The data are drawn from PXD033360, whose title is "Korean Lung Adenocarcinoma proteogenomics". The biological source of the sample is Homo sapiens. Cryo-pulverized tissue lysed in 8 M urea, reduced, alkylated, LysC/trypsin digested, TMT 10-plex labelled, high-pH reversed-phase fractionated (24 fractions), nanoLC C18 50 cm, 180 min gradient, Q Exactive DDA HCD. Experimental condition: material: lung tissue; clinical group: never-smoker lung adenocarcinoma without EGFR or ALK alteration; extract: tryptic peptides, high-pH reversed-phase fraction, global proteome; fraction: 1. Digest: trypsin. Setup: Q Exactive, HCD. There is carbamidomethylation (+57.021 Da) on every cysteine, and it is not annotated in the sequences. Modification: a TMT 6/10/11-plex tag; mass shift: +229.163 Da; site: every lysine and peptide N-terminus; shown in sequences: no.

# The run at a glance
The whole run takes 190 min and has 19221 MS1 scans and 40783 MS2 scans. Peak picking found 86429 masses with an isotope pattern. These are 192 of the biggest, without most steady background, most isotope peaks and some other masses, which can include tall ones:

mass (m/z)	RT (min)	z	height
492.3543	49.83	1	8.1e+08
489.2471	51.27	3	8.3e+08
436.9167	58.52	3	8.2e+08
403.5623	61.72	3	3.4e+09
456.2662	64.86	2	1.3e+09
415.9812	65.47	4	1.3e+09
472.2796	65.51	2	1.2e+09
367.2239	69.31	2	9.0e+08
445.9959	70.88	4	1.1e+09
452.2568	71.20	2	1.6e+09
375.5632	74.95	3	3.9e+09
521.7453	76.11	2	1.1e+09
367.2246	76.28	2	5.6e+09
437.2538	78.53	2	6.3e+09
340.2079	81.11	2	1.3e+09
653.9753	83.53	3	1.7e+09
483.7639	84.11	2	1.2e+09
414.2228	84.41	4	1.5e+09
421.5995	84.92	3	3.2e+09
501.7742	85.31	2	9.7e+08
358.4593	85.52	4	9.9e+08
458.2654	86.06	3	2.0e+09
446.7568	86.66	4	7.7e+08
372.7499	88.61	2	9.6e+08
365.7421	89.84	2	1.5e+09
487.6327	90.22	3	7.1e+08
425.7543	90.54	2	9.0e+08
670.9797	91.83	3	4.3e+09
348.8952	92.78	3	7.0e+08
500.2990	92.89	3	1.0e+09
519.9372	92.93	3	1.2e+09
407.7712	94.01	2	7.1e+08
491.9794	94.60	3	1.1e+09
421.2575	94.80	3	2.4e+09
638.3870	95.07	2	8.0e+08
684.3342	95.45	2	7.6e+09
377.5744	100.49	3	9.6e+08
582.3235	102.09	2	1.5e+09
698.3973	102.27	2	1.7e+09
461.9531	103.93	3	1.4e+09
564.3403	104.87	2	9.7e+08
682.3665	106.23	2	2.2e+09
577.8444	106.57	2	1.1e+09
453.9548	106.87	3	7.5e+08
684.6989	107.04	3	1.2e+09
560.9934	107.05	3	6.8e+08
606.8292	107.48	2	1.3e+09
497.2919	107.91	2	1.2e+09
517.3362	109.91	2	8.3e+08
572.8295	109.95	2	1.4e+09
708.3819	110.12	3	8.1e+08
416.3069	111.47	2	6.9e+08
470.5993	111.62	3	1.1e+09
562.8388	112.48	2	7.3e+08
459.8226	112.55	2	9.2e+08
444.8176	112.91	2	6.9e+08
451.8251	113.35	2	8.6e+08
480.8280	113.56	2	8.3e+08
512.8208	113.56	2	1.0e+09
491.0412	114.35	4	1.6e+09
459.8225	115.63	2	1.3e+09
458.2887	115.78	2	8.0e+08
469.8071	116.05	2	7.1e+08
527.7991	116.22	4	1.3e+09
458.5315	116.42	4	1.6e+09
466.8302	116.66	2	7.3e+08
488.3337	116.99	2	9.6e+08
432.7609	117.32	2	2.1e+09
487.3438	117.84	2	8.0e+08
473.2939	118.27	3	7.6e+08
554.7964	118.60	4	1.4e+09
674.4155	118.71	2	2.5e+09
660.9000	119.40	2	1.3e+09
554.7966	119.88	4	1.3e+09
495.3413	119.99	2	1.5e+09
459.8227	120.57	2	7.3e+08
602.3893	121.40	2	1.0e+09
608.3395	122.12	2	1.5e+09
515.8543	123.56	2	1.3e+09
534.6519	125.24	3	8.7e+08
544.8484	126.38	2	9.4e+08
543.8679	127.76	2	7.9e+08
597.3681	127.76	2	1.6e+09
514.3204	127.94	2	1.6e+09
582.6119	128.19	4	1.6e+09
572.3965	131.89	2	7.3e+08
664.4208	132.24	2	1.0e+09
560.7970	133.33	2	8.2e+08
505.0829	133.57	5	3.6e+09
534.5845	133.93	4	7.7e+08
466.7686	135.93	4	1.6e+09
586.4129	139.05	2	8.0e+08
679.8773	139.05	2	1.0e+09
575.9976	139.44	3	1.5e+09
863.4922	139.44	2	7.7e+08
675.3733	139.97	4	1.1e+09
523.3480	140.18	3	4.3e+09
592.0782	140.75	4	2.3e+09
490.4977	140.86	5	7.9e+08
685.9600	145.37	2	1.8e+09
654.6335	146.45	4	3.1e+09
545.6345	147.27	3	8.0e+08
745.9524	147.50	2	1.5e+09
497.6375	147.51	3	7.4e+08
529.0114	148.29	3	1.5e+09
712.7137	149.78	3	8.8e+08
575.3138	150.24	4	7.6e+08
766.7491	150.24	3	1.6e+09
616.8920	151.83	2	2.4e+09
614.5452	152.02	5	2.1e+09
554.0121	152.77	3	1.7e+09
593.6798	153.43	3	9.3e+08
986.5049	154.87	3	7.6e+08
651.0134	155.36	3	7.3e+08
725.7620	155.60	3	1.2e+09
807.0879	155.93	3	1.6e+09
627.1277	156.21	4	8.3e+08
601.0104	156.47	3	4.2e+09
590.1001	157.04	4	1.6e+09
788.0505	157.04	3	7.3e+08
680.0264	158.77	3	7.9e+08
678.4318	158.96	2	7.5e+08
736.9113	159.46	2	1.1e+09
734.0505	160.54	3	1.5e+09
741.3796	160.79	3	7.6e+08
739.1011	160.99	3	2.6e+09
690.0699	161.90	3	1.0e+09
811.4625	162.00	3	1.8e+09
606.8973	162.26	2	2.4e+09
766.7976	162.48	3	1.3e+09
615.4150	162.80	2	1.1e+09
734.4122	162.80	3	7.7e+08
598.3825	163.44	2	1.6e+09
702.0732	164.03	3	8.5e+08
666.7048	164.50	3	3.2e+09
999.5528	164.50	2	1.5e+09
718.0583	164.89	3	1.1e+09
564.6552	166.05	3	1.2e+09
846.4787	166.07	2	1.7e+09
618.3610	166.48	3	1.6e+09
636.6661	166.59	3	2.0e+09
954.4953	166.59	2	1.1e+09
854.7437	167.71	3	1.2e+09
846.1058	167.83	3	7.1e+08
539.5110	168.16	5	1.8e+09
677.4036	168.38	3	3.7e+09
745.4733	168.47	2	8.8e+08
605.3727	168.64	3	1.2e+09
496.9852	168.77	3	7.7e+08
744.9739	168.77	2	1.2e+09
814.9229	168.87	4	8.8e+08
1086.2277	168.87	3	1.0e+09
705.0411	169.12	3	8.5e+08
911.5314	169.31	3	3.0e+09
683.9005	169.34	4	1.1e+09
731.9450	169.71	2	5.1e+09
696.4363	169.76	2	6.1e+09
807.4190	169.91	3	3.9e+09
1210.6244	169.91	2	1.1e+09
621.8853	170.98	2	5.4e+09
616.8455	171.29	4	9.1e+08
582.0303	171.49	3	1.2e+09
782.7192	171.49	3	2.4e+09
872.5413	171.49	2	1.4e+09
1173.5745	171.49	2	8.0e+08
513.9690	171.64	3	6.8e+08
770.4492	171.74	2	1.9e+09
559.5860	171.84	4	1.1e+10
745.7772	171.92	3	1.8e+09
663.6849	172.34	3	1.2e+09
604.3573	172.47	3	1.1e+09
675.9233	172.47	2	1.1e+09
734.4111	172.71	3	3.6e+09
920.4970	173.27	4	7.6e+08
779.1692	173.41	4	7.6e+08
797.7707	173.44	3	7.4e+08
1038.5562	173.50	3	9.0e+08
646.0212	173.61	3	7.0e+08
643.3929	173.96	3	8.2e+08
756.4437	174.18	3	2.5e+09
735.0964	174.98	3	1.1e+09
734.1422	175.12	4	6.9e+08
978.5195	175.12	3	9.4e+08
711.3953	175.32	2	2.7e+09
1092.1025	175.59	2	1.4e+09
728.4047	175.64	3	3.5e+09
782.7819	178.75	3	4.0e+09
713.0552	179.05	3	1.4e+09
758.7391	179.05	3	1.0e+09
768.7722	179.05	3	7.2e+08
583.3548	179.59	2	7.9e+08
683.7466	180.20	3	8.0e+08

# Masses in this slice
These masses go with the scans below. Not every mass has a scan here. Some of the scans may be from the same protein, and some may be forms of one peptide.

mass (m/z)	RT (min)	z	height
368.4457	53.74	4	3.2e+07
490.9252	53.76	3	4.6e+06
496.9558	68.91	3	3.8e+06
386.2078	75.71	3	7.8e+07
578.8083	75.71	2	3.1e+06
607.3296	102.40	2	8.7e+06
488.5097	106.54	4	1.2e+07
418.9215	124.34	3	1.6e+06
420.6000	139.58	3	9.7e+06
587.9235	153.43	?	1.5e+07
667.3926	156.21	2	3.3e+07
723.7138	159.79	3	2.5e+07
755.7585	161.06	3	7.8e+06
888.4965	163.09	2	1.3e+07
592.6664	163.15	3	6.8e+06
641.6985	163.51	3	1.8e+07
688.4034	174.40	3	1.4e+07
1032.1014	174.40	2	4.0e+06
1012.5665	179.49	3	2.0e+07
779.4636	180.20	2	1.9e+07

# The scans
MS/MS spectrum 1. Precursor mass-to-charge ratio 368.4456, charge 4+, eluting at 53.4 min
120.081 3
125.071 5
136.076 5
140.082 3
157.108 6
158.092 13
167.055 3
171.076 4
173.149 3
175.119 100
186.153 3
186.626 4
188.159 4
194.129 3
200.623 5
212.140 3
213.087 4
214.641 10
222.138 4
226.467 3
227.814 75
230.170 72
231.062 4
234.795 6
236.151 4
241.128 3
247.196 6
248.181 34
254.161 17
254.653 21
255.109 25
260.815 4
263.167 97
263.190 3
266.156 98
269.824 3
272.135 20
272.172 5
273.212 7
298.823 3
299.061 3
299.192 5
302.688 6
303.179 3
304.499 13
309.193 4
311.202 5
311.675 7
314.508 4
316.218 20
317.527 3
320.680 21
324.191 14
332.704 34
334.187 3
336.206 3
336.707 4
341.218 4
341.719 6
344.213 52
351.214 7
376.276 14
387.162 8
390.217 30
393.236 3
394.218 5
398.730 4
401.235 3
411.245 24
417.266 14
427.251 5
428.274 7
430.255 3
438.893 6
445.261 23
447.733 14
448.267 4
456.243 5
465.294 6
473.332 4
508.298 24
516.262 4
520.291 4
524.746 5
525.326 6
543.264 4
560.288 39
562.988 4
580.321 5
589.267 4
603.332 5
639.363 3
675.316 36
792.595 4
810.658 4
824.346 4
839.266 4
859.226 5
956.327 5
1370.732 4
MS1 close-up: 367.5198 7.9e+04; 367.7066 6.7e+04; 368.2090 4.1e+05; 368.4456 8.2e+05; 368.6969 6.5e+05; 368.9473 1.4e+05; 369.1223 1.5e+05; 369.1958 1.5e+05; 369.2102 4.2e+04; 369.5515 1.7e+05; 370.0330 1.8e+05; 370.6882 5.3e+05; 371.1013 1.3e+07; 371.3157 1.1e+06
Likeliest peptide: NTDDDRPPRR (0.99)
Peak annotations:
- 157.108: y1-H2O
- 158.092: y1-NH3
- 175.119: y1
- 214.641: y3²⁺
- 227.814: y5³⁺
- 230.170: tag ion
- 231.062: DD internal
- 254.161: RP internal
- 254.653: y4-NH3²⁺
- 263.167: y4²⁺
- 266.156: y6³⁺
- 272.135: DR internal
- 304.499: y7³⁺
- 316.218: a1
- 332.704: y5-NH3²⁺
- 341.218: y5²⁺
- 344.213: b1
- 351.214: RPP internal
- 387.162: DDR internal
- 390.217: y6-NH3²⁺
- 398.730: y6²⁺
- 411.245: y3-NH3
- 417.266: a2
- 427.251: b2-H2O
- 428.274: y3
- 445.261: b2
- 447.733: y7-NH3²⁺
- 456.243: y7²⁺
- 508.298: y4-NH3
- 525.326: y4
- 543.264: b3-NH3
- 560.288: b3
- 675.316: b4

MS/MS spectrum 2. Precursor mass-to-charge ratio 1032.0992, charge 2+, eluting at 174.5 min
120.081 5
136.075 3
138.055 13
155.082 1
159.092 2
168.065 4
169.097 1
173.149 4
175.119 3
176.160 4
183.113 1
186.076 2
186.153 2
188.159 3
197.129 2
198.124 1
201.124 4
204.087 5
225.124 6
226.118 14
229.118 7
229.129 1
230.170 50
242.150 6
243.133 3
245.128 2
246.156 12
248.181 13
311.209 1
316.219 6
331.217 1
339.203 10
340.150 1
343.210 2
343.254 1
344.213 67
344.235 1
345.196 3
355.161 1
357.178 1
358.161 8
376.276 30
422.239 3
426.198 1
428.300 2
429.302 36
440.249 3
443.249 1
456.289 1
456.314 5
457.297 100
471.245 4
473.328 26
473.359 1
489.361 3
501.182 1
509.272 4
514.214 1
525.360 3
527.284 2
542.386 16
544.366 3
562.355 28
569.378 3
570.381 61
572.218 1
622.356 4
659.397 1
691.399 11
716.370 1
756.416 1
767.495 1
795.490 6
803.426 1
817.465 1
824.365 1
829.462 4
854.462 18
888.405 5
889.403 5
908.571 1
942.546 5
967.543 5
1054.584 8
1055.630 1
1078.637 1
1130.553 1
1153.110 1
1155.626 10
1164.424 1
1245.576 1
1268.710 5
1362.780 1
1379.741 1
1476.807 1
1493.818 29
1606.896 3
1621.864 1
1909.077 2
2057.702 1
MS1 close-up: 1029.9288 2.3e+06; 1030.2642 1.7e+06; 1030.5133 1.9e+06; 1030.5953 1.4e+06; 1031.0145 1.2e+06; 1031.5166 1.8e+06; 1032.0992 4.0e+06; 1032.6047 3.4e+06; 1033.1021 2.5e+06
Likeliest peptide: NLIPQITSIYEWK (0.99)
Peak annotations:
- 136.075: imm. Y
- 159.092: imm. W
- 183.113: SI-H2O internal
- 198.124: PQ-CO internal
- 201.124: SI internal
- 226.118: PQ internal
- 230.170: tag ion
- 242.150: QI internal
- 316.219: a1
- 339.203: IPQ internal
- 344.213: b1
- 376.276: y1
- 429.302: a2
- 440.249: PQIT internal
- 457.297: b2
- 527.284: PQITS internal
- 542.386: a3
- 562.355: y2
- 570.381: b3
- 691.399: y3
- 767.495: a5
- 795.490: b5
- 854.462: y4
- 908.571: b6
- 967.543: y5
- 1054.584: y6
- 1078.637: b8-H2O
- 1155.626: y7
- 1268.710: y8
- 1379.741: y9-NH3
- 1493.818: y10
- 1606.896: y11

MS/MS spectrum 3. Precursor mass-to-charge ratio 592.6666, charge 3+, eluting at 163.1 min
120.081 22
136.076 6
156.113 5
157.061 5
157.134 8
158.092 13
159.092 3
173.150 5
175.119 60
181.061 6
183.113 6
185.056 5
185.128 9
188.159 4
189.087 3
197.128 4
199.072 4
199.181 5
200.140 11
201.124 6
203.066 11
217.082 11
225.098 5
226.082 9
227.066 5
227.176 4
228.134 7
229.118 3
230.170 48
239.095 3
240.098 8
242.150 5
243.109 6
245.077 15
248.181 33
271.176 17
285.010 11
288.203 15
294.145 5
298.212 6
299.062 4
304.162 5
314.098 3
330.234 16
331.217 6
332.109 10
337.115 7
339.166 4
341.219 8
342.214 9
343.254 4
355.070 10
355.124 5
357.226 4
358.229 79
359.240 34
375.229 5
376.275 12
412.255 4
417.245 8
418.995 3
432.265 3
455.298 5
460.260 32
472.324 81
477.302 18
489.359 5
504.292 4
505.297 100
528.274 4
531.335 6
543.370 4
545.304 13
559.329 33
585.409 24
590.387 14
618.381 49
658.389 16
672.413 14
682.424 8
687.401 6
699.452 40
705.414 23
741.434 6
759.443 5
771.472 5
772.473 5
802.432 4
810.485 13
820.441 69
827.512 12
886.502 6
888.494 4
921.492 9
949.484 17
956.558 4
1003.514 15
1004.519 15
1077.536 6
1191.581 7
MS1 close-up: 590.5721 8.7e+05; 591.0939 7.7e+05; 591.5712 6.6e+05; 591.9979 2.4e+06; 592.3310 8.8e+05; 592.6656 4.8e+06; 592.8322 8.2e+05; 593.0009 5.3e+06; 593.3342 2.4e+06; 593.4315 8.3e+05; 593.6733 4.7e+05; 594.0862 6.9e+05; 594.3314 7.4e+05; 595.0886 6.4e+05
Likeliest peptide: QFLSDEQNILALR (0.99)
Peak annotations:
- 120.081: imm. F
- 157.134: LA-CO internal
- 158.092: y1-NH3
- 175.119: y1
- 183.113: LS-H2O internal
- 185.056: SD-H2O internal
- 185.128: LA internal
- 199.181: IL-CO internal
- 200.140: NI-CO internal
- 201.124: LS internal
- 203.066: SD internal
- 217.082: DE-CO internal
- 227.066: DE-H2O internal
- 227.176: IL internal
- 228.134: NI internal
- 230.170: tag ion
- 243.109: QN internal
- 245.077: DE internal
- 271.176: y2-NH3
- 288.203: y2
- 298.212: ILA internal
- 314.098: SDE-H2O internal
- 330.234: a1
- 332.109: SDE internal
- 341.219: NIL internal
- 342.214: y3-NH3
- 358.229: b1
- 359.240: y3
- 412.255: NILA internal
- 455.298: y4-NH3
- 472.324: y4
- 477.302: a2
- 505.297: b2
- 585.409: y5
- 590.387: a3
- 618.381: b3
- 682.424: y6-NH3
- 687.401: b4-H2O
- 699.452: y6
- 705.414: b4
- 802.432: b5-H2O
- 810.485: y7-NH3
- 820.441: b5
- 827.512: y7
- 921.492: a6
- 949.484: b6
- 956.558: y8
- 1077.536: b7
- 1191.581: b8
Probable co-eluting peptide: TEVLSEDLLQIER, 3+, precursor 592.00. Ions: y2 304.162, y3 417.245, b2 460.260, y4 545.304, b3 559.329, y5 658.389, b4 672.413, b5 759.443, y6 771.472, y7 886.502, b6 888.494, b7 1003.514

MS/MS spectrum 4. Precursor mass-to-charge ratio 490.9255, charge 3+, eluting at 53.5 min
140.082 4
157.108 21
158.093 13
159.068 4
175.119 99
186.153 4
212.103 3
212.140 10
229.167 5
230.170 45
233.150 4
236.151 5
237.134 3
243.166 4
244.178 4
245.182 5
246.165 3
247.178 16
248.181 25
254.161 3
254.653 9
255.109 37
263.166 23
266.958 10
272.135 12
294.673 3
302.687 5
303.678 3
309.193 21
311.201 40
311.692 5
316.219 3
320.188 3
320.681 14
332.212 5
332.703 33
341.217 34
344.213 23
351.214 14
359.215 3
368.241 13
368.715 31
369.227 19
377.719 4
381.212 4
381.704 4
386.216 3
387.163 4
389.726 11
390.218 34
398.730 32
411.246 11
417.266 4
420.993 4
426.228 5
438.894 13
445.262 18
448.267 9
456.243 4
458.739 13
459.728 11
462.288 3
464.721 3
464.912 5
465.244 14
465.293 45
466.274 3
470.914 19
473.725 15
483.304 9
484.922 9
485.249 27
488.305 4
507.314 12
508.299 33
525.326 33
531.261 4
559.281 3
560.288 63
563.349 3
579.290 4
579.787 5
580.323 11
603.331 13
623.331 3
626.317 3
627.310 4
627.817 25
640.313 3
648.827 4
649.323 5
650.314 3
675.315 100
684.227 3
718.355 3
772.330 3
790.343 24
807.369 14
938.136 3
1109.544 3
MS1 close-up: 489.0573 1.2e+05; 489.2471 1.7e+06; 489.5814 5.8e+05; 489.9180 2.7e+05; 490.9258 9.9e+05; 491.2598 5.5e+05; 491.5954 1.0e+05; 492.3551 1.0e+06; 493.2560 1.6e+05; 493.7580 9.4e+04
The same neutral mass as scan 1, in a different charge state and at about the same time. Shared peaks include scan 1's b3, b4, y1, y4, y4²⁺, y5²⁺, y6²⁺ and y7²⁺.
Likeliest peptide: NTDDDRPPRR (0.99)
Peak annotations:
- 157.108: y1-H2O
- 158.093: y1-NH3
- 175.119: y1
- 230.170: tag ion
- 254.161: RP internal
- 254.653: y4-NH3²⁺
- 263.166: y4²⁺
- 272.135: DR internal
- 316.219: a1
- 332.703: y5-NH3²⁺
- 341.217: y5²⁺
- 344.213: b1
- 351.214: RPP internal
- 387.163: DDR internal
- 389.726: y6-H2O²⁺
- 390.218: y6-NH3²⁺
- 398.730: y6²⁺
- 411.246: y3-NH3
- 417.266: a2
- 445.262: b2
- 456.243: y7²⁺
- 464.721: b6-H2O²⁺
- 473.725: b6²⁺
- 484.922: p-H2O³⁺
- 485.249: p-NH3³⁺
- 507.314: y4-H2O
- 508.299: y4-NH3
- 525.326: y4
- 560.288: b3
- 640.313: b9-NH3²⁺
- 648.827: b9²⁺
- 649.323: b9²⁺ iso1
- 675.315: b4
- 772.330: b5-H2O
- 790.343: b5
- 1109.544: y9-H2O

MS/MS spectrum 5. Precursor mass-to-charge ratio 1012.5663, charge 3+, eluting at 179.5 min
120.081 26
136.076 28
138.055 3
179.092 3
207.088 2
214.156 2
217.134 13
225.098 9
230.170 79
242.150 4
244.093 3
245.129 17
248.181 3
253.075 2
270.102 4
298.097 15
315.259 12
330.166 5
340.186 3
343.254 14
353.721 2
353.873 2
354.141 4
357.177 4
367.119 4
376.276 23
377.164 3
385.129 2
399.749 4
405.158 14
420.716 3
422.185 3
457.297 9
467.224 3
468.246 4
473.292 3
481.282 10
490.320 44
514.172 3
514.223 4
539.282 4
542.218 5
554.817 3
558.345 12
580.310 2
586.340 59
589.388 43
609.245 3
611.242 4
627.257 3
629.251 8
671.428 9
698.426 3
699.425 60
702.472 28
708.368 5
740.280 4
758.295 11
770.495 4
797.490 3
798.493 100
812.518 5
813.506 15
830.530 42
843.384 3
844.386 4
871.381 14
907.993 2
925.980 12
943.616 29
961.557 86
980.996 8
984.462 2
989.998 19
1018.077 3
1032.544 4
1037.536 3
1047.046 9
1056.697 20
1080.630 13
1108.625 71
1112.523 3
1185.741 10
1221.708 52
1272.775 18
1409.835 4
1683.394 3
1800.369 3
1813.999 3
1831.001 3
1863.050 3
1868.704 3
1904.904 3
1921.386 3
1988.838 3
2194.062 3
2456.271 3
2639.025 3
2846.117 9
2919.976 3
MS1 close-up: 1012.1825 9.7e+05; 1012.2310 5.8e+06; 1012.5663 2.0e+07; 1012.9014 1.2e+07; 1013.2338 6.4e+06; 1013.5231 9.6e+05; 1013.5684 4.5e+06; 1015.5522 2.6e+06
Likeliest peptide: INEIVYFLPFCHSELIQLVNK as its M+1 isotope (0.99)
Peak annotations:
- 120.081: imm. F
- 136.076: imm. Y
- 207.088: HS-H2O internal
- 214.156: IQ-CO internal
- 217.134: PF-CO internal
- 225.098: HS internal
- 230.170: tag ion
- 242.150: IQ internal
- 244.093: NE internal
- 245.129: PF internal
- 270.102: CH-CO internal
- 298.097: CH internal
- 315.259: a1
- 330.166: SEL internal
- 343.254: b1
- 354.141: HSE internal
- 357.177: NEI internal
- 367.119: CHS-H2O internal
- 376.276: y1
- 385.129: CHS internal
- 405.158: PFC internal
- 457.297: b2
- 467.224: HSEL internal
- 473.292: y2-NH3
- 490.320: y2
- 514.172: CHSE internal
- 542.218: PFCH internal
- 558.345: a3
- 586.340: b3
- 589.388: y3
- 629.251: PFCHS internal
- 671.428: a4
- 699.425: b4
- 702.472: y4
- 758.295: PFCHSE internal
- 770.495: a5
- 798.493: b5
- 813.506: y5-NH3
- 830.530: y5
- 943.616: y6
- 961.557: b6
- 980.996: b14-H2O²⁺
- 989.998: b14²⁺
- 1037.536: b15-H2O²⁺
- 1056.697: y7
- 1080.630: a7
- 1108.625: b7
- 1185.741: y8
- 1221.708: b8
- 1272.775: y9
- 1409.835: y10
- 1813.999: y13

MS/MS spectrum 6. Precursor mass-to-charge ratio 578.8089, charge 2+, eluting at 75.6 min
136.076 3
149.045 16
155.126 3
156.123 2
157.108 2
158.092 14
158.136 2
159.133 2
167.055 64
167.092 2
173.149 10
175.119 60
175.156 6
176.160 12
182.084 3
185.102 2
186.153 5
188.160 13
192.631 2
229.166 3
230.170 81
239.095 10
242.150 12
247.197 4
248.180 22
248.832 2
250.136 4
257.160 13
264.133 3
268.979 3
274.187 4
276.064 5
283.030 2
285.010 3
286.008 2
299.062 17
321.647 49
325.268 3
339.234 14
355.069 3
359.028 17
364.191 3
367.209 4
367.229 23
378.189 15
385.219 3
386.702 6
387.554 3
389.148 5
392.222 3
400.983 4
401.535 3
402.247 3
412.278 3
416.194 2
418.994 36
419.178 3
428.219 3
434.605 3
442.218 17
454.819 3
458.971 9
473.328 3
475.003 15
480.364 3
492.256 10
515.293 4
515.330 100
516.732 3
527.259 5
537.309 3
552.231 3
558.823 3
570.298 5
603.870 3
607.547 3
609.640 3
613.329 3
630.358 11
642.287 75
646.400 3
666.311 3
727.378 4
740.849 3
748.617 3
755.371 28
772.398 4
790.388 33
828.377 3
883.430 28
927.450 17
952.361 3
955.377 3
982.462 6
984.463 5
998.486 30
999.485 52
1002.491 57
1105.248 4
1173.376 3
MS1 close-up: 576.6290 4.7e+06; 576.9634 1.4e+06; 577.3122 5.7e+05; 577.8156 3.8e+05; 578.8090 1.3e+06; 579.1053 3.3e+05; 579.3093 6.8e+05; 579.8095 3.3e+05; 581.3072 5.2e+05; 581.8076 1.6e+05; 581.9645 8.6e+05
Likeliest peptide: HCDLQVR (0.99)
Peak annotations:
- 157.108: y1-H2O
- 158.092: y1-NH3
- 175.119: y1
- 230.170: tag ion
- 257.160: y2-NH3
- 274.187: y2
- 339.234: a1
- 367.229: b1
- 378.189: b4²⁺
- 385.219: y3-NH3
- 389.148: CDL internal
- 402.247: y3
- 442.218: b5²⁺
- 515.330: y4
- 527.259: b2
- 570.298: p-NH3²⁺
- 613.329: y5-NH3
- 630.358: y5
- 642.287: b3
- 727.378: a4
- 755.371: b4
- 790.388: y6
- 883.430: b5

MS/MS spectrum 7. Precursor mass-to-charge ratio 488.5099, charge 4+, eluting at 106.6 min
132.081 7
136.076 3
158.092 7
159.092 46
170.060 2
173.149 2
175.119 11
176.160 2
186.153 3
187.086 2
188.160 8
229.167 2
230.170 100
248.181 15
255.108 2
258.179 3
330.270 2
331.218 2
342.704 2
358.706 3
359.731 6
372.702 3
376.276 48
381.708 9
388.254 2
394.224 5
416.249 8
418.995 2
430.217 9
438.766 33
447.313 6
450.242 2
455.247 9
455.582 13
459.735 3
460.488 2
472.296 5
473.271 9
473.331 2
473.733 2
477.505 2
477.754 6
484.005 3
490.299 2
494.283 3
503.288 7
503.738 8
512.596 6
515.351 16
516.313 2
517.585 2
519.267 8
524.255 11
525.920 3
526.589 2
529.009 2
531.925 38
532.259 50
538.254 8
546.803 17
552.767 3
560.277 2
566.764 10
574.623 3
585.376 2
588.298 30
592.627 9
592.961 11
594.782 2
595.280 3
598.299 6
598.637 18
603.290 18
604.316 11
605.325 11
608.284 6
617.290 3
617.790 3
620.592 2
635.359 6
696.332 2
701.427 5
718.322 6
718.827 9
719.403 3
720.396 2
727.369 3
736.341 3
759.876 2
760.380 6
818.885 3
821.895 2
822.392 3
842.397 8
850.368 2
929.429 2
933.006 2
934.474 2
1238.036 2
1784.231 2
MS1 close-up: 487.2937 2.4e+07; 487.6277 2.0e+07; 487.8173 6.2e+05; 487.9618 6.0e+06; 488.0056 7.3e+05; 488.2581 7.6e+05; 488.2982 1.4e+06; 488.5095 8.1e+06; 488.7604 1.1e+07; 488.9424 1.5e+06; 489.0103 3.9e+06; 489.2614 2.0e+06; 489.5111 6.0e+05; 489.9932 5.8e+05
Likeliest peptide: WGDRDSEGTWRK (0.99)
Peak annotations:
- 159.092: imm. W
- 230.170: tag ion
- 258.179: y2-NH3²⁺
- 359.731: y3²⁺
- 372.702: b4²⁺
- 376.276: y1
- 388.254: a1
- 416.249: b1
- 430.217: b5²⁺
- 438.766: y5²⁺
- 455.247: y9³⁺
- 455.582: y9³⁺ iso1
- 473.271: b2
- 473.733: b6²⁺
- 484.005: p-H2O⁴⁺
- 494.283: y6-H2O²⁺
- 503.288: y6²⁺
- 512.596: y11³⁺
- 515.351: y2-NH3
- 525.920: b11³⁺
- 538.254: b7²⁺
- 546.803: y7²⁺
- 566.764: b8²⁺
- 588.298: b3
- 604.316: y8²⁺
- 608.284: b9-H2O²⁺
- 617.290: b9²⁺
- 617.790: b9²⁺ iso1
- 701.427: y3-NH3
- 727.369: b4-NH3
- 759.876: y11-NH3²⁺
- 842.397: b5-NH3
- 929.429: b6-NH3

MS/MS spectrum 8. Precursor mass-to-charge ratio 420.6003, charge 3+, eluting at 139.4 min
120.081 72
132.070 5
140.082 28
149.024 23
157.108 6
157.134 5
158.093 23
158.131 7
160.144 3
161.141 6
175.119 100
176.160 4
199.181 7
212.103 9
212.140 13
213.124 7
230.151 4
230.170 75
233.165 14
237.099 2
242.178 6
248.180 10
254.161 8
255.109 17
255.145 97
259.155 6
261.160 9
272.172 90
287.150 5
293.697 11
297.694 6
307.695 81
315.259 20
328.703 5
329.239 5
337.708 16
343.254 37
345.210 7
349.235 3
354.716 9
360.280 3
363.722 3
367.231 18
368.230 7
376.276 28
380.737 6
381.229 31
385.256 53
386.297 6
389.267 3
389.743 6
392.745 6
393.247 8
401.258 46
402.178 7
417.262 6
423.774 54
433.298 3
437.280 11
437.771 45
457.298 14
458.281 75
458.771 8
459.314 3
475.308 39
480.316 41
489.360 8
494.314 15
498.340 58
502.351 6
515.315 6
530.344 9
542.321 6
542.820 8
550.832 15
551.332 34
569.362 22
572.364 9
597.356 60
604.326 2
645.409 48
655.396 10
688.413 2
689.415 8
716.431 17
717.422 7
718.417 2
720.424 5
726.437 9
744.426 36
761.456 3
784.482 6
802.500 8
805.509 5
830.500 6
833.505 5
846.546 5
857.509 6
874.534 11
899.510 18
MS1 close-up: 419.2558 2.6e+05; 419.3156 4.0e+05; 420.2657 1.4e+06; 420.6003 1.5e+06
Likeliest peptide: IDRFIIPR as its M+1 isotope (0.99)
Peak annotations:
- 120.081: imm. F
- 157.108: y1-H2O
- 158.093: y1-NH3
- 175.119: y1
- 230.170: tag ion
- 233.165: FI-CO internal
- 254.161: y2-H2O
- 255.145: y2-NH3
- 261.160: FI internal
- 272.172: y2
- 307.695: b3²⁺
- 315.259: a1
- 343.254: b1
- 368.230: y3-NH3
- 381.229: b4²⁺
- 385.256: y3
- 392.745: y6-NH3²⁺
- 393.247: y6-NH3²⁺ iso1
- 401.258: y6²⁺
- 417.262: RFI internal
- 437.771: b5²⁺
- 458.281: b2
- 458.771: y7²⁺
- 494.314: b6²⁺
- 498.340: y4
- 530.344: RFII internal
- 597.356: b3-NH3
- 645.409: y5
- 744.426: b4-NH3
- 761.456: b4
- 784.482: y6-NH3
- 846.546: a5
- 857.509: b5-NH3
- 874.534: b5
- 899.510: y7-NH3

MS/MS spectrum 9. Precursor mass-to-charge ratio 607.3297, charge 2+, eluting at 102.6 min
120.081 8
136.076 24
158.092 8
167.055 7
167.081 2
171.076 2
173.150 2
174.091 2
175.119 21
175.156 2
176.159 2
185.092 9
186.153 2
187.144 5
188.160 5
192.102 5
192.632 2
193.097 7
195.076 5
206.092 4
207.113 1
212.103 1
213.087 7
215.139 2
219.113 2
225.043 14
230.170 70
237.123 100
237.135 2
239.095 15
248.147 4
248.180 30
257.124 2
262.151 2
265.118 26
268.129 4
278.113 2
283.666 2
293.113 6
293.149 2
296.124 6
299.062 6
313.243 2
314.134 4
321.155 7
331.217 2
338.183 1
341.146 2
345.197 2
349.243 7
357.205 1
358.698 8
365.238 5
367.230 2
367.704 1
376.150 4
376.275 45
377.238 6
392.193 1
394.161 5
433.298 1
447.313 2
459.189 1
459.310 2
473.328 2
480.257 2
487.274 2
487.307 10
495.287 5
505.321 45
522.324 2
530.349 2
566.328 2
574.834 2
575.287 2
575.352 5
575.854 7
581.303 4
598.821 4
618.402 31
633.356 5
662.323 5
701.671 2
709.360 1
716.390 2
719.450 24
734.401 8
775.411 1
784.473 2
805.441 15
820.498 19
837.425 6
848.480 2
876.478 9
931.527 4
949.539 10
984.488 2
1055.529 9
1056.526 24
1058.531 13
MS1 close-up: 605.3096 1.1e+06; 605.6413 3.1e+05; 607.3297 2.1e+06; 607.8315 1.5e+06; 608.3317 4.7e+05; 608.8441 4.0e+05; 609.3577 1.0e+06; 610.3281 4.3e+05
Likeliest peptide: FQQTAAYR (0.99)
Peak annotations:
- 120.081: imm. F
- 136.076: imm. Y
- 158.092: y1-NH3
- 175.119: y1
- 230.170: tag ion
- 321.155: y2-NH3
- 338.183: y2
- 349.243: a1
- 377.238: b1
- 392.193: y3-NH3
- 480.257: y4
- 581.303: y5
- 598.821: p-NH3²⁺
- 633.356: b3
- 709.360: y6
- 716.390: b4-H2O
- 734.401: b4
- 805.441: b5
- 837.425: y7
- 848.480: a6
- 876.478: b6

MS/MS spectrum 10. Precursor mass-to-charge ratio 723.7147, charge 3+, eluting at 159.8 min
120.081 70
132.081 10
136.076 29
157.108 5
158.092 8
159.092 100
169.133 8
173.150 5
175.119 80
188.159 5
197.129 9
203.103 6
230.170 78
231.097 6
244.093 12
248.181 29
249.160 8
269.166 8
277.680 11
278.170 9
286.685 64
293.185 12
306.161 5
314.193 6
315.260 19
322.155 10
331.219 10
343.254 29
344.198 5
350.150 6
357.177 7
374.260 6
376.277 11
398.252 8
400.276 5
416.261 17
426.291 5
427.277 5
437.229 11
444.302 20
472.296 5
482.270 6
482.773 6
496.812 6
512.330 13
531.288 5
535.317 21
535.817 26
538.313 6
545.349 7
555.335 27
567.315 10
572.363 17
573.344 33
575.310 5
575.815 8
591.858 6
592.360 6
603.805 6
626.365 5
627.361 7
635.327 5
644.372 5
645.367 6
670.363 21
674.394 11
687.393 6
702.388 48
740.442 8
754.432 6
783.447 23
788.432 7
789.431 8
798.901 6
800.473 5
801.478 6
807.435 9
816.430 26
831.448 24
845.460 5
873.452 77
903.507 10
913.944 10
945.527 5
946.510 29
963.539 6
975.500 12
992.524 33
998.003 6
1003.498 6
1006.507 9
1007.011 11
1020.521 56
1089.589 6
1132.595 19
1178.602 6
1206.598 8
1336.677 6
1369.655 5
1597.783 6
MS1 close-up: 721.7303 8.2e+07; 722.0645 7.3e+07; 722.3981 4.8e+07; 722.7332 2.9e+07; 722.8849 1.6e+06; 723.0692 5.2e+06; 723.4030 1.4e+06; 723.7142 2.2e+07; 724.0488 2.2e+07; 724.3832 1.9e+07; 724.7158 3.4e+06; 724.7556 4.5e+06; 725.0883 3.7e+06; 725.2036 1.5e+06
Likeliest peptide: LTEENGFWYLDQIRR (0.99)
Peak annotations:
- 120.081: imm. F
- 136.076: imm. Y
- 157.108: y1-H2O
- 158.092: y1-NH3
- 159.092: imm. W
- 175.119: y1
- 203.103: TE-CO internal
- 230.170: tag ion
- 231.097: TE internal
- 244.093: EN internal
- 278.170: y4-NH3²⁺
- 286.685: y4²⁺
- 314.193: y2-NH3
- 315.260: a1
- 322.155: WY-CO internal
- 331.219: y2
- 343.254: b1
- 344.198: y5²⁺
- 350.150: WY internal
- 357.177: LDQ internal
- 398.252: QIR internal
- 426.291: b2-H2O
- 427.277: y3-NH3
- 444.302: b2
- 482.270: y7²⁺
- 482.773: y7²⁺ iso1
- 545.349: a3
- 555.335: b3-H2O
- 572.363: y4
- 573.344: b3
- 575.310: y8²⁺
- 670.363: y5-NH3
- 674.394: a4
- 687.393: y5
- 702.388: b4
- 783.447: y6-NH3
- 788.432: a5
- 798.901: y12²⁺
- 800.473: y6
- 816.430: b5
- 845.460: a6
- 873.452: b6
- 913.944: y14²⁺
- 945.527: y7-H2O
- 946.510: y7-NH3
- 963.539: y7
- 992.524: a7
- 998.003: b14²⁺
- 1003.498: b7-NH3
- 1020.521: b7
- 1132.595: y8-NH3
- 1178.602: a8
- 1206.598: b8
- 1336.677: y10-NH3
- 1369.655: b9
- 1597.783: b11

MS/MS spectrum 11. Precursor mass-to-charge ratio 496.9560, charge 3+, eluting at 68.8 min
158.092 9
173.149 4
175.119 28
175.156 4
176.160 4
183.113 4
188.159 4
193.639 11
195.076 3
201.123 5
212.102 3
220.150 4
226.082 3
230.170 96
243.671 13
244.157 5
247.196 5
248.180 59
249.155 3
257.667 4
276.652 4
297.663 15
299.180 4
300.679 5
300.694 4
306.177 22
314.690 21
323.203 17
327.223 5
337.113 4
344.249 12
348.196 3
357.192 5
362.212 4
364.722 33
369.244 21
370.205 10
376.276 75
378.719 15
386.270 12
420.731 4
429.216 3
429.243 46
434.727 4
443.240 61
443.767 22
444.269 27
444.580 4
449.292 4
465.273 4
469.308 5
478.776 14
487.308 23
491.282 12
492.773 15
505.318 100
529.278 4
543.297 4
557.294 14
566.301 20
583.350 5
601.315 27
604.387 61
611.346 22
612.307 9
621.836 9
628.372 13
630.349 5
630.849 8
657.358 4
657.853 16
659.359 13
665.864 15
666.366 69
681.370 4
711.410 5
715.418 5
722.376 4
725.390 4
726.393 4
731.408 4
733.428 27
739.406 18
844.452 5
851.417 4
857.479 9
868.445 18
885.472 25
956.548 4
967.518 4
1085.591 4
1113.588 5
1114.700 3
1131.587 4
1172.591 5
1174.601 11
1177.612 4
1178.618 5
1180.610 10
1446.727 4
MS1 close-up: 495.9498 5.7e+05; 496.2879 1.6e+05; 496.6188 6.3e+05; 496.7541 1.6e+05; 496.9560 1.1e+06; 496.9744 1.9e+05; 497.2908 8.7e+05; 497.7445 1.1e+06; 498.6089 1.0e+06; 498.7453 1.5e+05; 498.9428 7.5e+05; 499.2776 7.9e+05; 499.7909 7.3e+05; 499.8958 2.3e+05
Likeliest peptide: RQNQEVEK (0.99)
Peak annotations:
- 193.639: b1²⁺
- 230.170: tag ion
- 244.157: y2-H2O²⁺
- 249.155: b2-NH3²⁺
- 257.667: b2²⁺
- 306.177: b3-NH3²⁺
- 314.690: b3²⁺
- 370.205: b4-NH3²⁺
- 376.276: y1
- 378.719: b4²⁺
- 386.270: b1
- 434.727: b5-NH3²⁺
- 443.240: b5²⁺
- 487.308: y2-H2O
- 491.282: p-NH3³⁺
- 492.773: b6²⁺
- 505.318: y2
- 543.297: y7-H2O²⁺
- 557.294: b7²⁺
- 604.387: y3
- 611.346: b3-NH3
- 628.372: b3
- 715.418: y4-H2O
- 733.428: y4
- 739.406: b4-NH3
- 844.452: y5-NH3
- 857.479: a5
- 868.445: b5-NH3
- 885.472: b5
- 967.518: b6-NH3
- 1085.591: a7
- 1113.588: b7

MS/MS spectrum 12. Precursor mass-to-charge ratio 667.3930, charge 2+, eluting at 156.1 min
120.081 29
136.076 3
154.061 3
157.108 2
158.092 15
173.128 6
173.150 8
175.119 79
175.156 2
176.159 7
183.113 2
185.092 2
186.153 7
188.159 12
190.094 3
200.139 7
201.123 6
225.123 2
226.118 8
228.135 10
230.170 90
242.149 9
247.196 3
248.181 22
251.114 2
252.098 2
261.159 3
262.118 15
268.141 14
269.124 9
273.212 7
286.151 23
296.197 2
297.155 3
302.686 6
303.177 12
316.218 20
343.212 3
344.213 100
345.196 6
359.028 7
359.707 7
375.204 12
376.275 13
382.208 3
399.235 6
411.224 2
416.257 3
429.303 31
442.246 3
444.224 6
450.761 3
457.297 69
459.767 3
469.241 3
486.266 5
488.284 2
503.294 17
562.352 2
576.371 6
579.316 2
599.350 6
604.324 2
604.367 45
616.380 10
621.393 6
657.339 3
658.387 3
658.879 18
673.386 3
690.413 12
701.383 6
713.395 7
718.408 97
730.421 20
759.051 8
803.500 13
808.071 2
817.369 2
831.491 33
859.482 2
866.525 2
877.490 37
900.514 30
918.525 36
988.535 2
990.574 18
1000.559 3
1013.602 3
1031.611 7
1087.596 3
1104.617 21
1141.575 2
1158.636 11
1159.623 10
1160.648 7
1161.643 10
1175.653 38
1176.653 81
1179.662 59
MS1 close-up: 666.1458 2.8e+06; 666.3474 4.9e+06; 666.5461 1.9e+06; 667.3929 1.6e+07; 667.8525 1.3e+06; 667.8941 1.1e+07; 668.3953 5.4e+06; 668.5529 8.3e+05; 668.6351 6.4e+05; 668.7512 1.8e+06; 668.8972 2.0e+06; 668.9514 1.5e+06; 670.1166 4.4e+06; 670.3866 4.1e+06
Likeliest peptide: NIFNISLQR (0.99)
Peak annotations:
- 120.081: imm. F
- 157.108: y1-H2O
- 158.092: y1-NH3
- 173.128: IS-CO internal
- 175.119: y1
- 183.113: IS-H2O internal
- 200.139: NI-CO internal
- 201.123: IS internal
- 228.135: NI internal
- 230.170: tag ion
- 242.149: LQ internal
- 261.159: IF internal
- 262.118: FN internal
- 286.151: y2-NH3
- 303.177: y2
- 316.218: a1
- 344.213: b1
- 375.204: IFN internal
- 399.235: y3-NH3
- 416.257: y3
- 429.303: a2
- 457.297: b2
- 486.266: y4-NH3
- 488.284: IFNI internal
- 503.294: y4
- 576.371: a3
- 599.350: y5-NH3
- 604.367: b3
- 616.380: y5
- 658.387: p-H2O²⁺
- 658.879: p-NH3²⁺
- 690.413: a4
- 701.383: b4-NH3
- 713.395: y6-NH3
- 718.408: b4
- 730.421: y6
- 803.500: a5
- 831.491: b5
- 859.482: y7-H2O
- 877.490: y7
- 900.514: b6-H2O
- 918.525: b6
- 990.574: y8
- 1013.602: b7-H2O
- 1031.611: b7

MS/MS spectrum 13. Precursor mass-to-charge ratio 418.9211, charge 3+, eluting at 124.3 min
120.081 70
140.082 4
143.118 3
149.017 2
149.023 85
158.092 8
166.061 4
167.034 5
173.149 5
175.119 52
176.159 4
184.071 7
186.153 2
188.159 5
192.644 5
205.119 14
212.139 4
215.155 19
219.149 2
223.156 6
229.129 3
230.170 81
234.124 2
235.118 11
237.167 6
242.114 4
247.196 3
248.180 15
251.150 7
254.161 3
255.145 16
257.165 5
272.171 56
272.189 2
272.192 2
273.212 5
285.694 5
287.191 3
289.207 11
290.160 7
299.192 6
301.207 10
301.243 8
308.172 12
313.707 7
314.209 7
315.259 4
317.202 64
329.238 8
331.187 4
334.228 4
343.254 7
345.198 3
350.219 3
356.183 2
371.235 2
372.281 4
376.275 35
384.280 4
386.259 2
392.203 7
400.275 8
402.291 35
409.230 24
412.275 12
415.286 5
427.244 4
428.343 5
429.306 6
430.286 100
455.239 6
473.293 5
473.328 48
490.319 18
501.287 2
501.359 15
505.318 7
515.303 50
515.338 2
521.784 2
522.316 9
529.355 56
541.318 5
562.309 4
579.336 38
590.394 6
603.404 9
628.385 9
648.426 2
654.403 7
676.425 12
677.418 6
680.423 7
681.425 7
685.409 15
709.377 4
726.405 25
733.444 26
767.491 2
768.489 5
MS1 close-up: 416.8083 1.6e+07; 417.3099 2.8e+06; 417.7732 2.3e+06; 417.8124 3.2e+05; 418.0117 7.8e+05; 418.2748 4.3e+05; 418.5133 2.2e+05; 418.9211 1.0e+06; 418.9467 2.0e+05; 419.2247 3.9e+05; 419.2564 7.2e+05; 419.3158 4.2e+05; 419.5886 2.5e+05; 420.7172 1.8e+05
Likeliest peptide: SIVFGIHPR (0.99)
Peak annotations:
- 120.081: imm. F
- 158.092: y1-NH3
- 175.119: y1
- 205.119: y3²⁺
- 223.156: IH-CO internal
- 230.170: tag ion
- 235.118: HP internal
- 251.150: IH internal
- 254.161: y2-H2O
- 255.145: y2-NH3
- 272.171: y2
- 289.207: a1
- 308.172: GIH internal
- 317.202: b1
- 392.203: y3-NH3
- 402.291: a2
- 409.230: y3
- 412.275: b2-H2O
- 430.286: b2
- 455.239: FGIH internal
- 501.359: a3
- 522.316: y4
- 529.355: b3
- 562.309: y5-NH3
- 579.336: y5
- 648.426: a4
- 676.425: b4
- 709.377: y6-NH3
- 726.405: y6
- 733.444: b5

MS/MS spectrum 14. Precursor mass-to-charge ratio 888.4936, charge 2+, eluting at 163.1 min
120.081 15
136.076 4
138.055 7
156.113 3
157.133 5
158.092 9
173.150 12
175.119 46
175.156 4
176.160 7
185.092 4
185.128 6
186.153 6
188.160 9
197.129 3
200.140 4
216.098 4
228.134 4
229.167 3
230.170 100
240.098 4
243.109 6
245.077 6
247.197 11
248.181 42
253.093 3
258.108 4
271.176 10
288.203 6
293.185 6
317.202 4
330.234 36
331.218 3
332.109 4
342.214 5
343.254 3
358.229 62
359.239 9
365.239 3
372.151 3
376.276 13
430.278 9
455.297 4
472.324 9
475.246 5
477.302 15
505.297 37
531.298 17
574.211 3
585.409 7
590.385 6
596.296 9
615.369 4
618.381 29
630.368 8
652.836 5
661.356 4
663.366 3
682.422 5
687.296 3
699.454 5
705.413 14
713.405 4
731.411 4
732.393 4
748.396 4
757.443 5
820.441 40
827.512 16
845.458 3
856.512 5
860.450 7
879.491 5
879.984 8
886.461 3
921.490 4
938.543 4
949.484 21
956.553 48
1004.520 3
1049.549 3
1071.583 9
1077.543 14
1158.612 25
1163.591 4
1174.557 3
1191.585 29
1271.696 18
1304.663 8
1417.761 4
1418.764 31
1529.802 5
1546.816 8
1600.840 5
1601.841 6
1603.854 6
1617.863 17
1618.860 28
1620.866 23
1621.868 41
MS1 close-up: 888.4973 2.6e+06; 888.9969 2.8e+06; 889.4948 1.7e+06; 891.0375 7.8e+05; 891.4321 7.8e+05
The same neutral mass as scan 3, at another charge and at about the same time. Shared peaks include that scan's y1, y2, y3, y4, y5, y6, y7 and y8.
Likeliest peptide: QFLSDEQNILALR (0.99)
Peak annotations:
- 120.081: imm. F
- 157.133: LA-CO internal
- 158.092: y1-NH3
- 175.119: y1
- 185.128: LA internal
- 200.140: NI-CO internal
- 228.134: NI internal
- 230.170: tag ion
- 240.098: EQ-H2O internal
- 243.109: QN internal
- 245.077: DE internal
- 258.108: EQ internal
- 271.176: y2-NH3
- 288.203: y2
- 330.234: a1
- 332.109: SDE internal
- 342.214: y3-NH3
- 358.229: b1
- 359.239: y3
- 372.151: EQN internal
- 455.297: y4-NH3
- 472.324: y4
- 477.302: a2
- 505.297: b2
- 585.409: y5
- 590.385: a3
- 618.381: b3
- 682.422: y6-NH3
- 699.454: y6
- 705.413: b4
- 820.441: b5
- 827.512: y7
- 879.491: p-H2O²⁺
- 879.984: p-NH3²⁺
- 921.490: a6
- 938.543: y8-H2O
- 949.484: b6
- 956.553: y8
- 1049.549: a7
- 1071.583: y9
- 1077.543: b7
- 1158.612: y10
- 1163.591: a8
- 1174.557: b8-NH3
- 1191.585: b8
- 1271.696: y11
- 1304.663: b9
- 1417.761: b10
- 1418.764: y12

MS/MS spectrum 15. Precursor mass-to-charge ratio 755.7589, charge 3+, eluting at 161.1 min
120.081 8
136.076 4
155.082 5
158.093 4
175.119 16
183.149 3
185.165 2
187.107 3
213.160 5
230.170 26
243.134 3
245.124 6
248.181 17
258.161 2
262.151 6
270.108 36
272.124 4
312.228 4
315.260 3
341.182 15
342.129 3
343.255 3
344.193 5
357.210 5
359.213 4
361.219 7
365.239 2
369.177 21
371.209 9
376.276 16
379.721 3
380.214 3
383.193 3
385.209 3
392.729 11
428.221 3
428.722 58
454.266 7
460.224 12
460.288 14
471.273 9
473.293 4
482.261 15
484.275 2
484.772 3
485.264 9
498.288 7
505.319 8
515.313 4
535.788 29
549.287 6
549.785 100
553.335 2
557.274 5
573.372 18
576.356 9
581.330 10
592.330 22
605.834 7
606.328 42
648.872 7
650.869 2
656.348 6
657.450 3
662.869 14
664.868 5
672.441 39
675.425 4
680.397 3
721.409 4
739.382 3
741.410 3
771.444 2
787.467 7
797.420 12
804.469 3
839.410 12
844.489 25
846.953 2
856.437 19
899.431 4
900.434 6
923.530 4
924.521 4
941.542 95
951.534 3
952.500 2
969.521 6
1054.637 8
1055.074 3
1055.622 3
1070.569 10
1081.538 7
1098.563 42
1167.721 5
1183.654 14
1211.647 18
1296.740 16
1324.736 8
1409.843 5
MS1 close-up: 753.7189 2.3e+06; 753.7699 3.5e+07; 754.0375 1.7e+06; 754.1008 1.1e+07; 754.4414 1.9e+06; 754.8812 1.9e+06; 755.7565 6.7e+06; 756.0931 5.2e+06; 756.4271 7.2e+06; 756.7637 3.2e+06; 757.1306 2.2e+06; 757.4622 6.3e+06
Likeliest peptide: ERPEDLELLPGDVLVVSR (0.99)
Peak annotations:
- 155.082: PG internal
- 158.093: y1-NH3
- 175.119: y1
- 185.165: VL-CO internal
- 187.107: VS internal
- 213.160: VL internal
- 230.170: tag ion
- 243.134: LE internal
- 245.124: y2-NH3
- 258.161: b2²⁺
- 262.151: y2
- 270.108: PGD internal
- 272.124: GDV internal
- 312.228: VLV internal
- 342.129: PED internal
- 344.193: y3-NH3
- 359.213: b1
- 361.219: y3
- 369.177: PGDV internal
- 371.209: b4²⁺
- 383.193: LPGD internal
- 385.209: GDVL internal
- 428.722: b5²⁺
- 460.288: y4
- 471.273: y9²⁺
- 482.261: PGDVL internal
- 485.264: b6²⁺
- 498.288: b2-NH3
- 515.313: b2
- 549.785: b7²⁺
- 573.372: y5
- 581.330: PGDVLV internal
- 606.328: b8²⁺
- 662.869: b9²⁺
- 672.441: y6
- 741.410: b4
- 787.467: y7
- 797.420: b12²⁺
- 839.410: b5-NH3
- 844.489: y8
- 846.953: b13²⁺
- 856.437: b5
- 923.530: y9-H2O
- 924.521: y9-NH3
- 941.542: y9
- 952.500: b6-NH3
- 969.521: b6
- 1070.569: a7
- 1081.538: b7-NH3
- 1098.563: b7
- 1183.654: a8
- 1211.647: b8
- 1296.740: a9
- 1324.736: b9
- 1409.843: y13

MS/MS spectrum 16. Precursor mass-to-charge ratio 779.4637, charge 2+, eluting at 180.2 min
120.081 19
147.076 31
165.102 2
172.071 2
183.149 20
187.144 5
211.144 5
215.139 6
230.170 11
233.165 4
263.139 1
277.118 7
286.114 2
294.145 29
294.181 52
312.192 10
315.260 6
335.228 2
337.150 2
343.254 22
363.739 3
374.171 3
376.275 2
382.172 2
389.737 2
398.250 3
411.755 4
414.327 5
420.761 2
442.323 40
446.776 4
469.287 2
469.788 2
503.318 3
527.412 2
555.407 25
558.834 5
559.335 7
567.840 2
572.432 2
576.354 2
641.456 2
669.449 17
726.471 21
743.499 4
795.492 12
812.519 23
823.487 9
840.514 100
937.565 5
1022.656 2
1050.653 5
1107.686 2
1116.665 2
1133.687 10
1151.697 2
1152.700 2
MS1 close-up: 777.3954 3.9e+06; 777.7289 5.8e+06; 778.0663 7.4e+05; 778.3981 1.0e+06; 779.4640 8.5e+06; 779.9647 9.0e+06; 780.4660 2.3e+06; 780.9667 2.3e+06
Likeliest peptide: no confident match

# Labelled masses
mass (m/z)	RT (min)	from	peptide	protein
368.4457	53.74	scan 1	NTDDDRPPRR	EIF3A
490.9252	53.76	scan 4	NTDDDRPPRR	EIF3A
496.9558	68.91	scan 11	RQNQEVEK	TBCC
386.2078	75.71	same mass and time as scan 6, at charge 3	HCDLQVR	EIF3A
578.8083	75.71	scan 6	HCDLQVR	EIF3A
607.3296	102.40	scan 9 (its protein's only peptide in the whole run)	FQQTAAYR	LZTFL1 (rests on one peptide)
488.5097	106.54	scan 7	WGDRDSEGTWRK	EIF3A
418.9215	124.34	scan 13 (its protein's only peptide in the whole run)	SIVFGIHPR	SLFN11 (or a close relative) (rests on one peptide)
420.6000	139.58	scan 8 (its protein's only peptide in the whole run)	IDRFIIPR as its M+1 isotope	CYP20A1 (rests on one peptide)
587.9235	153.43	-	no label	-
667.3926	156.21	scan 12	NIFNISLQR	NAT1
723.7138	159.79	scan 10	LTEENGFWYLDQIRR	NAT1
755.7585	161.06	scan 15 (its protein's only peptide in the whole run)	ERPEDLELLPGDVLVVSR	PIK3R2 (rests on one peptide)
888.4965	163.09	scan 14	QFLSDEQNILALR	CUX1
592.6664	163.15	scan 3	QFLSDEQNILALR	CUX1
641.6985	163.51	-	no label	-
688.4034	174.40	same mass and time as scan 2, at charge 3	NLIPQITSIYEWK	CUTA
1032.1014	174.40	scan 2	NLIPQITSIYEWK	CUTA
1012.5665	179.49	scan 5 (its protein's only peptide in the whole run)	INEIVYFLPFCHSELIQLVNK as its M+1 isotope	CLPB (rests on one peptide)
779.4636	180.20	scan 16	no label	-

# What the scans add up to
- Scans 1, 4, 6 and 7: 3 peptides of Eukaryotic translation initiation factor 3 subunit A (EIF3A, Q14152). These scans cover residues 477-483, 890-901 and 991-1000 of its 1382 residues.
- Scans 10 and 12: 2 peptides of Arylamine N-acetyltransferase 1 (NAT1, P18440). These scans cover residues 152-166 and 269-277 of its 290 residues.